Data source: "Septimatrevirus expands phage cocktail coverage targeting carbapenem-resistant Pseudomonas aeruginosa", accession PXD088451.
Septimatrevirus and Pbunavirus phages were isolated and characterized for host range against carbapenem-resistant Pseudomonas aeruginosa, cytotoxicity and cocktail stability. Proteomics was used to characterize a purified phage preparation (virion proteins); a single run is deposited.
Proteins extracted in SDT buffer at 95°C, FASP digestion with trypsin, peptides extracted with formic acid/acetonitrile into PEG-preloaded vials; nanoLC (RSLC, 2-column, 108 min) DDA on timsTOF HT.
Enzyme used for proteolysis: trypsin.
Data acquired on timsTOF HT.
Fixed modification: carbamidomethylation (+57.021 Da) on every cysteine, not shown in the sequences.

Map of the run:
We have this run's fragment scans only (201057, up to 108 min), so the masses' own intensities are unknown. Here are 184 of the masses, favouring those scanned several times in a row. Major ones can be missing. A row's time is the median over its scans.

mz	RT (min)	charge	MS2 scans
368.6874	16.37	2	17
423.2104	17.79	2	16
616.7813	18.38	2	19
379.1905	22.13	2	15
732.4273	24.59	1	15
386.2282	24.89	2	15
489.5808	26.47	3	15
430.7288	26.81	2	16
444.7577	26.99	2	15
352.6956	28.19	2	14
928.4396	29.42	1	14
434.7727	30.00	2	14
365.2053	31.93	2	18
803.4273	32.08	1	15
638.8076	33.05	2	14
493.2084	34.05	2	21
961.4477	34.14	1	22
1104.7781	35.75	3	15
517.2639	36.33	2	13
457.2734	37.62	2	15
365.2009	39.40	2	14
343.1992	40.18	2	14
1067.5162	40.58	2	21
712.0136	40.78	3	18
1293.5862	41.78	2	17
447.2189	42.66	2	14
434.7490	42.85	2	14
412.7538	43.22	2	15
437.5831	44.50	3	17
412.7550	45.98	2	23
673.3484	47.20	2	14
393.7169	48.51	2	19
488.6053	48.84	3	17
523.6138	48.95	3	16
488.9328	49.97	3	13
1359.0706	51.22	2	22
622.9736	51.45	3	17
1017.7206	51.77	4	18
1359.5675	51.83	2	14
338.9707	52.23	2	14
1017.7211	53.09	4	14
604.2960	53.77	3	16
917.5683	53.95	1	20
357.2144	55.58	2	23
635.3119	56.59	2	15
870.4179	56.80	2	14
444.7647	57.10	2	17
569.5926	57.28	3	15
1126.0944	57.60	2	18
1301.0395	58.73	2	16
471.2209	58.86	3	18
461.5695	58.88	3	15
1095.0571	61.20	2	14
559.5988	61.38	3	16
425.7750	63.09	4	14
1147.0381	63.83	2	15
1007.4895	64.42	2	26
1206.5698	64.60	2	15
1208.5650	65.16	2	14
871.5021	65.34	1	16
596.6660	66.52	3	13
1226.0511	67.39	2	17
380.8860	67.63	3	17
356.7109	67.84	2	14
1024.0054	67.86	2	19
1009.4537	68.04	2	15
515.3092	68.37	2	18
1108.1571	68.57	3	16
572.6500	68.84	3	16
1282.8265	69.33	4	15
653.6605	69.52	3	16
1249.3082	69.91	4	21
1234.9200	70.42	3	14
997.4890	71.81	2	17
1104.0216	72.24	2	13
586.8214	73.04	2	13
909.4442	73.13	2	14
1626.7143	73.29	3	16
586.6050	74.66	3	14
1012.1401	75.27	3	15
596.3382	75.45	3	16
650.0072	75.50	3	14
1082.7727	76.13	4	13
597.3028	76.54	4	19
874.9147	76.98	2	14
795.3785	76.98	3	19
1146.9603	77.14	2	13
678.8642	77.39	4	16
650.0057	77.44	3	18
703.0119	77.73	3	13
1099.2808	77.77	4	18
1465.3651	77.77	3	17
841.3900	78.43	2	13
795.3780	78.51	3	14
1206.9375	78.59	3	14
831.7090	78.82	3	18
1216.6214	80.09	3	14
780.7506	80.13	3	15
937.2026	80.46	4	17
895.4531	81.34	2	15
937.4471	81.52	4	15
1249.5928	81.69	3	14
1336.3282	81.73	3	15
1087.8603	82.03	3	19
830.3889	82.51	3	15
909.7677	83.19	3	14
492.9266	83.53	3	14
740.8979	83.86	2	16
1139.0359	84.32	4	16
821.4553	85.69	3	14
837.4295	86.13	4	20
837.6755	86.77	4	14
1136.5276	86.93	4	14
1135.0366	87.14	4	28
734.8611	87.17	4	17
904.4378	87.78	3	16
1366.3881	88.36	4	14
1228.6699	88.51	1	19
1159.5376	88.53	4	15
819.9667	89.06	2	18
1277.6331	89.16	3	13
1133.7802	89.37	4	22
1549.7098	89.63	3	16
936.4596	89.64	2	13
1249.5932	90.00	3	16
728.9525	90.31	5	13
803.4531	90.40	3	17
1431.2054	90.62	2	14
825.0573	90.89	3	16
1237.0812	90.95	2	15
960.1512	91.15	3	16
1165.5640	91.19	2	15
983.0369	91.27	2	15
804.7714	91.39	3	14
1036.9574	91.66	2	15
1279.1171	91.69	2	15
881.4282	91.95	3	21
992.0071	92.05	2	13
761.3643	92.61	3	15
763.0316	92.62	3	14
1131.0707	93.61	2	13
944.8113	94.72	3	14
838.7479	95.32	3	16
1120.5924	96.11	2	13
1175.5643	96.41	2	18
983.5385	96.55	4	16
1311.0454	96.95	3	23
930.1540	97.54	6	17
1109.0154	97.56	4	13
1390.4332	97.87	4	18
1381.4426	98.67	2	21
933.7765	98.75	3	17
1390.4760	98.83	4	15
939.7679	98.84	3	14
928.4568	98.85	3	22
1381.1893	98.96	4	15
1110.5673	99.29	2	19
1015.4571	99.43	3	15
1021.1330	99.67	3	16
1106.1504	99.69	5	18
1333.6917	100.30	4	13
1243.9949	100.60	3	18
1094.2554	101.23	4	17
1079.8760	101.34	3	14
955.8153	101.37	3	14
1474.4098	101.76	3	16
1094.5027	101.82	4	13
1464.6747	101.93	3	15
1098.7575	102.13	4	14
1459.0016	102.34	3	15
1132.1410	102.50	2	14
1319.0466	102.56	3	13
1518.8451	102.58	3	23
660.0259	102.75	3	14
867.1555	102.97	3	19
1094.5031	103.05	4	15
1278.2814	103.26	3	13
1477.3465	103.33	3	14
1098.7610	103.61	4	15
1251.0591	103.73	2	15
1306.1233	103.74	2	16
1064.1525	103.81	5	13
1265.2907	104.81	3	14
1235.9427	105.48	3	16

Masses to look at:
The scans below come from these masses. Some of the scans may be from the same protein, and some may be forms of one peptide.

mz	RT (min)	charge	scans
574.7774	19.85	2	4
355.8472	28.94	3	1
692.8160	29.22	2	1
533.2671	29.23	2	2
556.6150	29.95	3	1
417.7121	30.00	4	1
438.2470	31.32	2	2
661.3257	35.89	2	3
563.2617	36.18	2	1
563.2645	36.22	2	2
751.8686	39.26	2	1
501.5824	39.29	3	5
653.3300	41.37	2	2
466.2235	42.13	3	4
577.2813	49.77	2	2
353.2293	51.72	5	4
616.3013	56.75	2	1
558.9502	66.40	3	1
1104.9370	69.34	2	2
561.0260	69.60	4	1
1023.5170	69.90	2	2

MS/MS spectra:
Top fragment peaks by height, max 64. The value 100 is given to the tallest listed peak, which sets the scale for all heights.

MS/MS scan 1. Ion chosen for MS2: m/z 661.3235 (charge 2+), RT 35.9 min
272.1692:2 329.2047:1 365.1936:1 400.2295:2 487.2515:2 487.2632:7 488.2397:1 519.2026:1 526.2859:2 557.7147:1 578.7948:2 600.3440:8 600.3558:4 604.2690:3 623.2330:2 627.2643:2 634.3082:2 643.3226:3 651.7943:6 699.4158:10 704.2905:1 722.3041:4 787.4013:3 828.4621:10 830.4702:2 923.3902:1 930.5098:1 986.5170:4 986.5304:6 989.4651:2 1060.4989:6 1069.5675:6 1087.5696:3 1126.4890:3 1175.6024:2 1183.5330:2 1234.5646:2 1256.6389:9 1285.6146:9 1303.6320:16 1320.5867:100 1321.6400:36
Best match: M[Oxidation]STGTEVISQPR
Probability: 99%
Lower-ranked matches: -
Peak identities: 272.17 (y2), 400.23 (y3), 487.26 (y4), 600.34 (y5), 699.42 (y6), 828.46 (y7), 986.53 (y9), 1087.57 (y10), 623.23 (b6), 722.30 (b7), 1069.57 (y10-H2O), 578.79 (y11-H2O++), 704.29 (b7-H2O), 1321.64 (parent)

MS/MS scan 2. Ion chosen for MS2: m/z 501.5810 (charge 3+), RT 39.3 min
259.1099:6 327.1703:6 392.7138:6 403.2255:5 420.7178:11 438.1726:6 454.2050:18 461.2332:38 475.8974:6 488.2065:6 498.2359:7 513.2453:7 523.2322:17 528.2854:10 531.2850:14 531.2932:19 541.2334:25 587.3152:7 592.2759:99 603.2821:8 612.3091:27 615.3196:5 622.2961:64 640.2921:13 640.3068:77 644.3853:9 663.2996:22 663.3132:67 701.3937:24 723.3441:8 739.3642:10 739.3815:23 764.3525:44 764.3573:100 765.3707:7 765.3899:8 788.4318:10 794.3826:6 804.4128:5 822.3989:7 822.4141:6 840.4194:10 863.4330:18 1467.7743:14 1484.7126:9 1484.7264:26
Best match: STHQSVVTAMDAAGK
Probability: 99%
Lower-ranked matches: -
Peak identities: 461.23 (y5), 592.28 (y6), 663.31 (y7), 764.36 (y8), 863.43 (y9), 454.21 (b4), 541.23 (b5), 640.31 (b6), 739.38 (b7), 840.42 (b8), 420.72 (b8++), 523.23 (b5-H2O), 622.30 (b6-H2O), 822.41 (b8-H2O), 513.25 (b10-NH3++), 612.31 (a6)
Further peaks fit a co-eluting peptide: RVNSASTSGLQDLR/3 at m/z 501.94, with 528.29 (b5), 531.29 (y4), 615.32 (b6), 701.39 (y6), 788.43 (y7)

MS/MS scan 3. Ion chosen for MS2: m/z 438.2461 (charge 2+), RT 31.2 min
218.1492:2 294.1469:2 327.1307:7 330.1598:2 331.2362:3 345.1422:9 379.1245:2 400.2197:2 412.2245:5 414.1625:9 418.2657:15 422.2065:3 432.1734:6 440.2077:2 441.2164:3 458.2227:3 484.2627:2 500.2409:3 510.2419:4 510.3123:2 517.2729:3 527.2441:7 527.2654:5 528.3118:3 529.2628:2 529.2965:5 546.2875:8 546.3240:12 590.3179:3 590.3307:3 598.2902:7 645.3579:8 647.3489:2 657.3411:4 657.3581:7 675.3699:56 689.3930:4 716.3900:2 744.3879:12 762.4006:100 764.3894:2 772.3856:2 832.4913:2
Best match: LSEQSLAK
Probability: 99%
Lower-ranked matches: -
Peak identities: 218.15 (y2), 331.24 (y3), 418.27 (y4), 546.32 (y5), 675.37 (y6), 762.40 (y7), 330.16 (b3), 458.22 (b4), 528.31 (y5-H2O), 529.30 (y5-NH3), 657.36 (y6-H2O), 744.39 (y7-H2O), 440.21 (b4-H2O), 527.24 (b5-H2O), 327.13 (internal SEQ-H2O), 345.14 (internal SEQ), 400.22 (internal QSLA), 432.17 (internal SEQS)

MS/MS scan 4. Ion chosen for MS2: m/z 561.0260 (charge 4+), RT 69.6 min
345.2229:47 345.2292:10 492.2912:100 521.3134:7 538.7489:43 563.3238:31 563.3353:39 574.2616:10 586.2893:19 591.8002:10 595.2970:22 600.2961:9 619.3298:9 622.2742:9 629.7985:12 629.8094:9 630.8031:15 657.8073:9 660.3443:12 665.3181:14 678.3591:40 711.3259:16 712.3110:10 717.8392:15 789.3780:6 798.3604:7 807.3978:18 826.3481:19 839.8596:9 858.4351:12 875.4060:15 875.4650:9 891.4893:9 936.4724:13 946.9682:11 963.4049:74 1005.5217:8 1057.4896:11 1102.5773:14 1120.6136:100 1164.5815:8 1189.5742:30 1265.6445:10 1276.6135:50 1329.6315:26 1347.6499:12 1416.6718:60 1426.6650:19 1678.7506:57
Best match: DHPGQSGFHLLSASEDAFVAR
Probability: 99%
Lower-ranked matches: -
Peak identities: 345.22 (y3), 492.29 (y4), 563.34 (y5), 678.36 (y6), 807.40 (y7), 826.35 (b8), 963.40 (b9), 538.75 (b10++), 1189.57 (b11), 595.30 (b11++), 1276.61 (b12), 1347.65 (b13), 717.84 (b14++), 1678.75 (b16), 875.41 (b17++), 660.34 (y6-H2O), 789.38 (y7-H2O), 586.29 (b11-H2O++), 629.80 (b12-H2O++), 1329.63 (b13-H2O), 665.32 (b13-H2O++), 1416.67 (b14-H2O), 574.26 (internal PGQSGF)

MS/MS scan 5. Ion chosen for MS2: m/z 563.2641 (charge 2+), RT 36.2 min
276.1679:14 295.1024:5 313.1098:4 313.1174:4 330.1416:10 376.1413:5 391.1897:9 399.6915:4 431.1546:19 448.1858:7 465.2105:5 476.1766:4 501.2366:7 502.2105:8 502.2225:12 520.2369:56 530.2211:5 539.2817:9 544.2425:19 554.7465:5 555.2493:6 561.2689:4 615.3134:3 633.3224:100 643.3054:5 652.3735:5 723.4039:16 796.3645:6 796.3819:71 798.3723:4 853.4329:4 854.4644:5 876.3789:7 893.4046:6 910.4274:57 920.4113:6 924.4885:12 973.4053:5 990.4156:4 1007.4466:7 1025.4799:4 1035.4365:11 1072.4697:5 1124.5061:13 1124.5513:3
Best match: TNNYLEDTR
Probability: 50%
Lower-ranked matches: TNNYIEDTR (50%)
The sequence fits with Ile and with Leu.
Peak identities (first sequence): 276.17 (y2), 391.19 (y3), 520.24 (y4), 633.32 (y5), 796.38 (y6), 910.43 (y7), 330.14 (b3), 502.22 (y4-H2O), 615.31 (y5-H2O), 893.40 (y7-NH3), 1007.45 (y8-NH3), 313.12 (b3-NH3), 476.18 (b4-NH3), 554.75 (parent-NH3++), 555.25 (parent-NH3++ isotope)

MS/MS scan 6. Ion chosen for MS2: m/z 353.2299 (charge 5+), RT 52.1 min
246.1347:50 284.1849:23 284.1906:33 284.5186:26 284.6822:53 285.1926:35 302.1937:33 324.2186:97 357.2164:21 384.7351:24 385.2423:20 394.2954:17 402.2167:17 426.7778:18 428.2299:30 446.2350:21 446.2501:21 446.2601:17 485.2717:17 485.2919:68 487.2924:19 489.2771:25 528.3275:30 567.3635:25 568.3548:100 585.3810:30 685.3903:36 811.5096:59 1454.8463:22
Best match: unassigned

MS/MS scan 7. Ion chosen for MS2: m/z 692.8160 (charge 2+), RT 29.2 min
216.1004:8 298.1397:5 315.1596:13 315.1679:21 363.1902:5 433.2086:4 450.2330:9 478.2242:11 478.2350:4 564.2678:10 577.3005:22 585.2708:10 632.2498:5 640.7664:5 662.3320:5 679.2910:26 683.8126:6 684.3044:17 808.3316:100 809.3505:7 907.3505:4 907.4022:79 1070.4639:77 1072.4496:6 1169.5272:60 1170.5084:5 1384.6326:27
Best match: SQVYVEDSNSEK
Probability: 99%
Lower-ranked matches: -
Peak identities: 363.19 (y3), 564.27 (y5), 679.29 (y6), 808.33 (y7), 907.40 (y8), 1070.46 (y9), 1169.53 (y10), 585.27 (y10++), 216.10 (b2), 315.17 (b3), 478.24 (b4), 577.30 (b5), 298.14 (b3-NH3), 450.23 (a4), 683.81 (parent-H2O++), 684.30 (parent-NH3++), 1384.63 (parent)

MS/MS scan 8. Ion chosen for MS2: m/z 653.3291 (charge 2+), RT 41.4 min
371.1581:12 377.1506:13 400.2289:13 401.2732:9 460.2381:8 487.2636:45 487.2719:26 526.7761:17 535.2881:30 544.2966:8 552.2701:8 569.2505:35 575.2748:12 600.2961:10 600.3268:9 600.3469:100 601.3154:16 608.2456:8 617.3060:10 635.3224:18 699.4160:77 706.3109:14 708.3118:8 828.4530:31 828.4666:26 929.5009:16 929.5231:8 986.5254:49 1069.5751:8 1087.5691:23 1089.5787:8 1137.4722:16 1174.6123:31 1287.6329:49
Compared with scan 1, the neutral mass is about 15.99 Da lighter. The peaks in common include that scan's y3, y4, y5, y6, y7, y9 and y10. Moved by the same mass: scan 1's b7 to 706.31.
Best match: MSTGTEVISQPR
Probability: 99%
Lower-ranked matches: -
Peak identities: 400.23 (y3), 487.26 (y4), 600.35 (y5), 699.42 (y6), 828.45 (y7), 929.50 (y8), 986.53 (y9), 1087.57 (y10), 544.30 (y10++), 1174.61 (y11), 377.15 (b4), 706.31 (b7), 1069.58 (y10-H2O), 535.29 (y10-H2O++)

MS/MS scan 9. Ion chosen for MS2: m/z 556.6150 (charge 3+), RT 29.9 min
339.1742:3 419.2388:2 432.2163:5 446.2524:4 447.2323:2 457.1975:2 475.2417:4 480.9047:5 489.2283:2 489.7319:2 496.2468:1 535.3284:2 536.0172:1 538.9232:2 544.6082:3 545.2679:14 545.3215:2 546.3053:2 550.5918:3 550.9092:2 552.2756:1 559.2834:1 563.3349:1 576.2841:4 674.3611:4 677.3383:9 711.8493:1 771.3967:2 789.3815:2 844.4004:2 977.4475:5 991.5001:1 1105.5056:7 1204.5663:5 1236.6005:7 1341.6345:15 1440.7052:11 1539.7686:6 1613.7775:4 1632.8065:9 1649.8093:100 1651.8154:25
Best match: QVVHVQDGQTTHYR
Probability: 99%
Lower-ranked matches: -
Peak identities: 475.24 (y3), 576.28 (y4), 677.34 (y5), 339.17 (y5++), 977.45 (y8), 489.23 (y8++), 1105.51 (y9), 1204.57 (y10), 1341.63 (y11), 1440.71 (y12), 480.90 (y12+++), 1539.77 (y13), 563.33 (b5), 991.50 (b9), 496.25 (b9++), 844.40 (y7-H2O), 711.85 (y12-H2O++), 446.25 (b4-H2O), 447.23 (b4-NH3), 545.32 (b5-H2O), 546.31 (b5-NH3), 674.36 (b6-NH3), 789.38 (b7-NH3), 489.73 (y8++ isotope)

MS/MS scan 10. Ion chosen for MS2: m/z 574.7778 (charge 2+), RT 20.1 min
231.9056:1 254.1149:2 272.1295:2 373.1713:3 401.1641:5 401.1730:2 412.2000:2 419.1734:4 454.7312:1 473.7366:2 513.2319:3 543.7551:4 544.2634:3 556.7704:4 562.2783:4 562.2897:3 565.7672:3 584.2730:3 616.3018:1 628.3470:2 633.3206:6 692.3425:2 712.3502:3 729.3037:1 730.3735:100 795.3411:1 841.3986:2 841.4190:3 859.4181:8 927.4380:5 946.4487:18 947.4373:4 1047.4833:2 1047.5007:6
Best match: TTSEPATDGAAK
Probability: 99%
Lower-ranked matches: -
Peak identities: 562.28 (y6), 633.32 (y7), 730.37 (y8), 859.42 (y9), 946.45 (y10), 473.74 (y10++), 1047.50 (y11), 419.17 (b4), 544.26 (y6-H2O), 616.30 (y7-NH3), 712.35 (y8-H2O), 841.40 (y9-H2O), 272.13 (b3-H2O), 401.16 (b4-H2O), 565.77 (parent-H2O++), 513.23 (internal PATDGA)

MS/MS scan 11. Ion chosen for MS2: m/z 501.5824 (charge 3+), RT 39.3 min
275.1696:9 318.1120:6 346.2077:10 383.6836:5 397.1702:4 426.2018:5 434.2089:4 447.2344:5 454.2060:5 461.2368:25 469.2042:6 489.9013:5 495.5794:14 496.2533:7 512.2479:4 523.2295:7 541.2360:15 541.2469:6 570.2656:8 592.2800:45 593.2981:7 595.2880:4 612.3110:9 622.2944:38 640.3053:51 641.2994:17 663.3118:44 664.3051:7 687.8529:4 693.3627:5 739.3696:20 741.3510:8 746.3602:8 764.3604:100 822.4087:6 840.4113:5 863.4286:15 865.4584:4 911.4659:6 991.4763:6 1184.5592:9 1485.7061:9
Same precursor as scan 2 and at about the same time. The peaks in common include that scan's b6, b7, b8, y5, y6, y7, y8 and y9.
Best match: STHQSVVTAMDAAGK
Probability: 99%
Lower-ranked matches: -
Peak identities: 275.17 (y3), 346.21 (y4), 461.24 (y5), 592.28 (y6), 663.31 (y7), 764.36 (y8), 863.43 (y9), 454.21 (b4), 541.24 (b5), 640.31 (b6), 739.37 (b7), 840.41 (b8), 911.47 (b9), 746.36 (y8-H2O), 523.23 (b5-H2O), 622.29 (b6-H2O), 822.41 (b8-H2O), 447.23 (b9-H2O++), 570.27 (b11-H2O++), 641.30 (b13-H2O++), 612.31 (a6), 495.58 (parent-H2O+++), 318.11 (internal AMD)

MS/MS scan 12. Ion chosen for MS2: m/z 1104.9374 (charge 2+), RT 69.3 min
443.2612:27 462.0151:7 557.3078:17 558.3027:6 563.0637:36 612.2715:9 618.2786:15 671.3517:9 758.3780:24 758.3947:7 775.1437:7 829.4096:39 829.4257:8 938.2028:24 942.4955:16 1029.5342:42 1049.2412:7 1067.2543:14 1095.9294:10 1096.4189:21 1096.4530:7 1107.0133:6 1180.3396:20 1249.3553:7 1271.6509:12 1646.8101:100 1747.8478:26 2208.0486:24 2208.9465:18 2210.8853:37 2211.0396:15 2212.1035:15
Best match: no peptide assigned

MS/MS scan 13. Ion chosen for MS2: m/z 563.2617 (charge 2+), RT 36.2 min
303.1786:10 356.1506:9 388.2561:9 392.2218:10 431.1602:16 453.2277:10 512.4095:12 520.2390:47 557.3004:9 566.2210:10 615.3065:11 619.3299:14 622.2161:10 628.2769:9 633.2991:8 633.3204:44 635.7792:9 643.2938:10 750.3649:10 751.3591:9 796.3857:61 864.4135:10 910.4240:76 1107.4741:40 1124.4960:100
Best match: TNNYLEDTR
Probability: 50%
Lower-ranked matches: TNNYIEDTR (50%)
The sequence fits with Ile and with Leu.
Peak identities (first sequence): 520.24 (y4), 633.32 (y5), 796.39 (y6), 910.42 (y7), 615.31 (y5-H2O)

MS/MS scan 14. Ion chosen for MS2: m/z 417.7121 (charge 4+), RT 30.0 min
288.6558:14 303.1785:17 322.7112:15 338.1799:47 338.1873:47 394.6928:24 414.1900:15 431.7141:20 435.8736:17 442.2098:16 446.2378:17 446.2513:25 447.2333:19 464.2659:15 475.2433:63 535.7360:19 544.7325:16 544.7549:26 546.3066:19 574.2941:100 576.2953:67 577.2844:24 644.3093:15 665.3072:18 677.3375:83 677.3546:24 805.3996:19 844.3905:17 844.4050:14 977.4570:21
Same neutral mass as scan 9, in a different charge state and at about the same time. The peaks in common include scan 9's y3, y4, y5 and y8.
Best match: QVVHVQDGQTTHYR
Probability: 99%
Lower-ranked matches: -
Peak identities: 338.18 (y2), 475.24 (y3), 576.30 (y4), 677.34 (y5), 805.40 (y6), 431.71 (y7++), 977.46 (y8), 464.27 (b4), 394.69 (y6-NH3++), 844.41 (y7-H2O), 544.73 (y9-NH3++), 446.25 (b4-H2O), 447.23 (b4-NH3), 546.31 (b5-NH3)

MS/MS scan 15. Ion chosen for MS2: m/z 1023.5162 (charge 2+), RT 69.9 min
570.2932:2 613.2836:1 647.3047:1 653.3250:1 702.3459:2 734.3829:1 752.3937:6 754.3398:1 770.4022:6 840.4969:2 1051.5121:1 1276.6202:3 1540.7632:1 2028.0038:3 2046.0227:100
Best match: GPGSLSATVPQPVTYEWEK
Probability: 60%
Lower-ranked matches: -
Peak identities: 754.34 (y5), 1051.51 (y8), 1276.62 (y10), 570.29 (b7), 770.40 (b9), 653.33 (b8-H2O), 752.39 (b9-H2O), 2046.02 (parent)

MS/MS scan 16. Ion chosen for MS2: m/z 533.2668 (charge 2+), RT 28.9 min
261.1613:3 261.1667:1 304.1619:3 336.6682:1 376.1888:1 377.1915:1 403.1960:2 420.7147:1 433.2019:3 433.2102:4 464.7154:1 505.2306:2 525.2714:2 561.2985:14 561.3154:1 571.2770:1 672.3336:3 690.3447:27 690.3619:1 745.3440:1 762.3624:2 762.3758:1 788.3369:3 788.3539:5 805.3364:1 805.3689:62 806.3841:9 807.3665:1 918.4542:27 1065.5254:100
Best match: FLDEKEER
Probability: 99%
Lower-ranked matches: -
Peak identities: 304.16 (y2), 433.20 (y3), 561.30 (y4), 690.34 (y5), 805.37 (y6), 403.20 (y6++), 918.45 (y7), 261.16 (b2), 376.19 (b3), 505.23 (b4), 762.36 (b6), 672.33 (y5-H2O), 336.67 (y5-H2O++), 788.34 (y6-NH3), 745.34 (b6-NH3), 1065.53 (parent)

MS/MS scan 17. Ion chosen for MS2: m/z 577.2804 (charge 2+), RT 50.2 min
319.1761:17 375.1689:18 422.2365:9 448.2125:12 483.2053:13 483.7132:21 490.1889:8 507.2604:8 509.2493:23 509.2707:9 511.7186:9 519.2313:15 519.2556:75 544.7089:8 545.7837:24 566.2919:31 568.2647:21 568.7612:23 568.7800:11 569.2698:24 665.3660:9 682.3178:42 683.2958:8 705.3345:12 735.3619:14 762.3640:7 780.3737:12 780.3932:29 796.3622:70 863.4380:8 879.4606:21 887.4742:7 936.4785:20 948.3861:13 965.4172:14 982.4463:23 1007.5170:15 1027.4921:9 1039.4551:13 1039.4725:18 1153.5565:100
Best match: LGWNYAEGSR isolated at M+1
Probability: 99%
Lower-ranked matches: -
Peak identities: 319.18 (y3), 448.21 (y4), 519.26 (y5), 682.32 (y6), 796.36 (y7), 982.45 (y8), 1039.46 (y9), 705.33 (b6), 965.42 (y8-NH3), 483.21 (y8-NH3++), 511.72 (y9-NH3++), 568.26 (parent-NH3++), 568.76 (parent-NH3++ isotope)

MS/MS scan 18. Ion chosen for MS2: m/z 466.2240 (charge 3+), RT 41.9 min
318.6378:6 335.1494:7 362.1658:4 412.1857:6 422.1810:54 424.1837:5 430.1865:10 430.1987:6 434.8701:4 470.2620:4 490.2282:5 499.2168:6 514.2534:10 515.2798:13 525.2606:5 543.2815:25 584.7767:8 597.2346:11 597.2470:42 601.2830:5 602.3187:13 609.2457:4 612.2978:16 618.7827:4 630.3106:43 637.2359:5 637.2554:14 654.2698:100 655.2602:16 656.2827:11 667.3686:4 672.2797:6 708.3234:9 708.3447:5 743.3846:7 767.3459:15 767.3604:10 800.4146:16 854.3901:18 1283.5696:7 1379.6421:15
Best match: none found

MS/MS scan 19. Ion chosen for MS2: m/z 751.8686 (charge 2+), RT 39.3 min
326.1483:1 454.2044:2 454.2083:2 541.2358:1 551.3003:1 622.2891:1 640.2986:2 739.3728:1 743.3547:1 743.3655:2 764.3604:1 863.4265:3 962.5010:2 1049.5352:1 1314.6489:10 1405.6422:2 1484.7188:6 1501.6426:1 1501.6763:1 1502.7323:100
The same neutral mass as scan 2, in a different charge state and at about the same time. Shared peaks include that scan's b4, b5, b6, b7, y8 and y9.
Best match: STHQSVVTAMDAAGK
Probability: 90%
Lower-ranked matches: -
Peak identities: 764.36 (y8), 863.43 (y9), 962.50 (y10), 1049.54 (y11), 1314.65 (y13), 326.15 (b3), 454.20 (b4), 541.24 (b5), 640.30 (b6), 739.37 (b7), 622.29 (b6-H2O), 743.35 (parent-NH3++), 1502.73 (parent)

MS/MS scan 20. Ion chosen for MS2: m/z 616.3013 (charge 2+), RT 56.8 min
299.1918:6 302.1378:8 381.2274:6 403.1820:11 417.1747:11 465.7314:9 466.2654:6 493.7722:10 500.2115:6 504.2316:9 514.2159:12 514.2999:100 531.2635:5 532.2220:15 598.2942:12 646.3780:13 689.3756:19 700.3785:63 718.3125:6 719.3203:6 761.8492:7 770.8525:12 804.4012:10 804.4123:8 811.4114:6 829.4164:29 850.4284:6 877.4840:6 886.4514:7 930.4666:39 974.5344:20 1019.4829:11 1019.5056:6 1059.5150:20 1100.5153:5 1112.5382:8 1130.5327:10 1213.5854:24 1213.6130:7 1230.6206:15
Best match: TAETEWPELR
Probability: 99%
Lower-ranked matches: -
Peak identities: 514.30 (y4), 700.38 (y5), 829.42 (y6), 930.47 (y7), 465.73 (y7++), 1059.52 (y8), 1130.53 (y9), 302.14 (b3), 403.18 (b4), 532.22 (b5), 718.31 (b6), 811.41 (y6-H2O), 1112.54 (y9-H2O), 514.22 (b5-H2O), 504.23 (a5), 417.17 (internal TEW)

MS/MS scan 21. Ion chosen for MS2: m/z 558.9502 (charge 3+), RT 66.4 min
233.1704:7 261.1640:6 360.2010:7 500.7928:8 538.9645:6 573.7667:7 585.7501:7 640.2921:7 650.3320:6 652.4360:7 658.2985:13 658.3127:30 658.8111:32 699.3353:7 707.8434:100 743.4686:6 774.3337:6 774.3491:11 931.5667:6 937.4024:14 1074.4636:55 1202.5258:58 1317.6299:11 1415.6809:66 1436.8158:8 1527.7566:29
Best match: FLVLGAHYDTYYGR
Probability: 99%
Lower-ranked matches: -
Peak identities: 774.35 (y6), 937.40 (y7), 1074.46 (y8), 1202.53 (y10), 658.31 (y11++), 707.84 (y12++), 1527.76 (y13), 261.16 (b2), 699.34 (y12-NH3++), 658.81 (y11++ isotope)

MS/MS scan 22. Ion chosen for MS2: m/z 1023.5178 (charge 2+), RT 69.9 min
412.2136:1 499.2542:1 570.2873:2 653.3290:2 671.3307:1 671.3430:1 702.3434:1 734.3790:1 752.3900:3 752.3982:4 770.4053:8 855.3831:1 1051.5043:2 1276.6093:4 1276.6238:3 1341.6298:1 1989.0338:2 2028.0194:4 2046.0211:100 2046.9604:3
Best match: GPGSLSATVPQPVTYEWEK
Probability: 90%
Lower-ranked matches: -
Peak identities: 855.38 (y6), 1051.50 (y8), 1276.62 (y10), 1989.03 (y18), 412.21 (b5), 499.25 (b6), 570.29 (b7), 671.33 (b8), 770.41 (b9), 653.33 (b8-H2O), 752.39 (b9-H2O), 2046.02 (parent)

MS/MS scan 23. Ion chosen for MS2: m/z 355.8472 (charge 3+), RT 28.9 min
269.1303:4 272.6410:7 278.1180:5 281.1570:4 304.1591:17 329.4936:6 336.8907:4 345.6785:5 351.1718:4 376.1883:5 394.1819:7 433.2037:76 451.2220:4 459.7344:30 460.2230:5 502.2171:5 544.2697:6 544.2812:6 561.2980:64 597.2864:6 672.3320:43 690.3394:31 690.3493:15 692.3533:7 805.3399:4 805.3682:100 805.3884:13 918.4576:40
Same neutral mass as scan 16, in a different charge state and at about the same time. Shared peaks include scan 16's b3, y2, y3, y4, y5, y6 and y7.
Best match: FLDEKEER
Probability: 99%
Lower-ranked matches: -
Peak identities: 304.16 (y2), 433.20 (y3), 561.30 (y4), 281.16 (y4++), 690.34 (y5), 345.68 (y5++), 805.37 (y6), 269.13 (y6+++), 918.46 (y7), 459.73 (y7++), 376.19 (b3), 544.27 (y4-NH3), 272.64 (y4-NH3++), 672.33 (y5-H2O), 394.18 (y6-H2O++), 451.22 (y7-NH3++), 502.22 (internal DEKE)

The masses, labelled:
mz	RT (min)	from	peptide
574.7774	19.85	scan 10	TTSEPATDGAAK
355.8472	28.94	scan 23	FLDEKEER
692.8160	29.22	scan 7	SQVYVEDSNSEK
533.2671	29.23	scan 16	FLDEKEER
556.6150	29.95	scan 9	QVVHVQDGQTTHYR
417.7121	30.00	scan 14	QVVHVQDGQTTHYR
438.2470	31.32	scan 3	LSEQSLAK
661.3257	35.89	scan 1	M[Oxidation]STGTEVISQPR
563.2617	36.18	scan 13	TNNYLEDTR (I or L uncertain)
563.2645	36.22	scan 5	TNNYLEDTR (I or L uncertain)
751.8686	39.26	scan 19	STHQSVVTAMDAAGK
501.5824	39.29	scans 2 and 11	STHQSVVTAMDAAGK
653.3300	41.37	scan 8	MSTGTEVISQPR
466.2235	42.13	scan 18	unassigned
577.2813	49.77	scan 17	LGWNYAEGSR isolated at M+1
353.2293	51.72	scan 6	unassigned
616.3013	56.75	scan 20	TAETEWPELR
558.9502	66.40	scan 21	FLVLGAHYDTYYGR
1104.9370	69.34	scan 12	unassigned
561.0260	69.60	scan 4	DHPGQSGFHLLSASEDAFVAR
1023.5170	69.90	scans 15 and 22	GPGSLSATVPQPVTYEWEK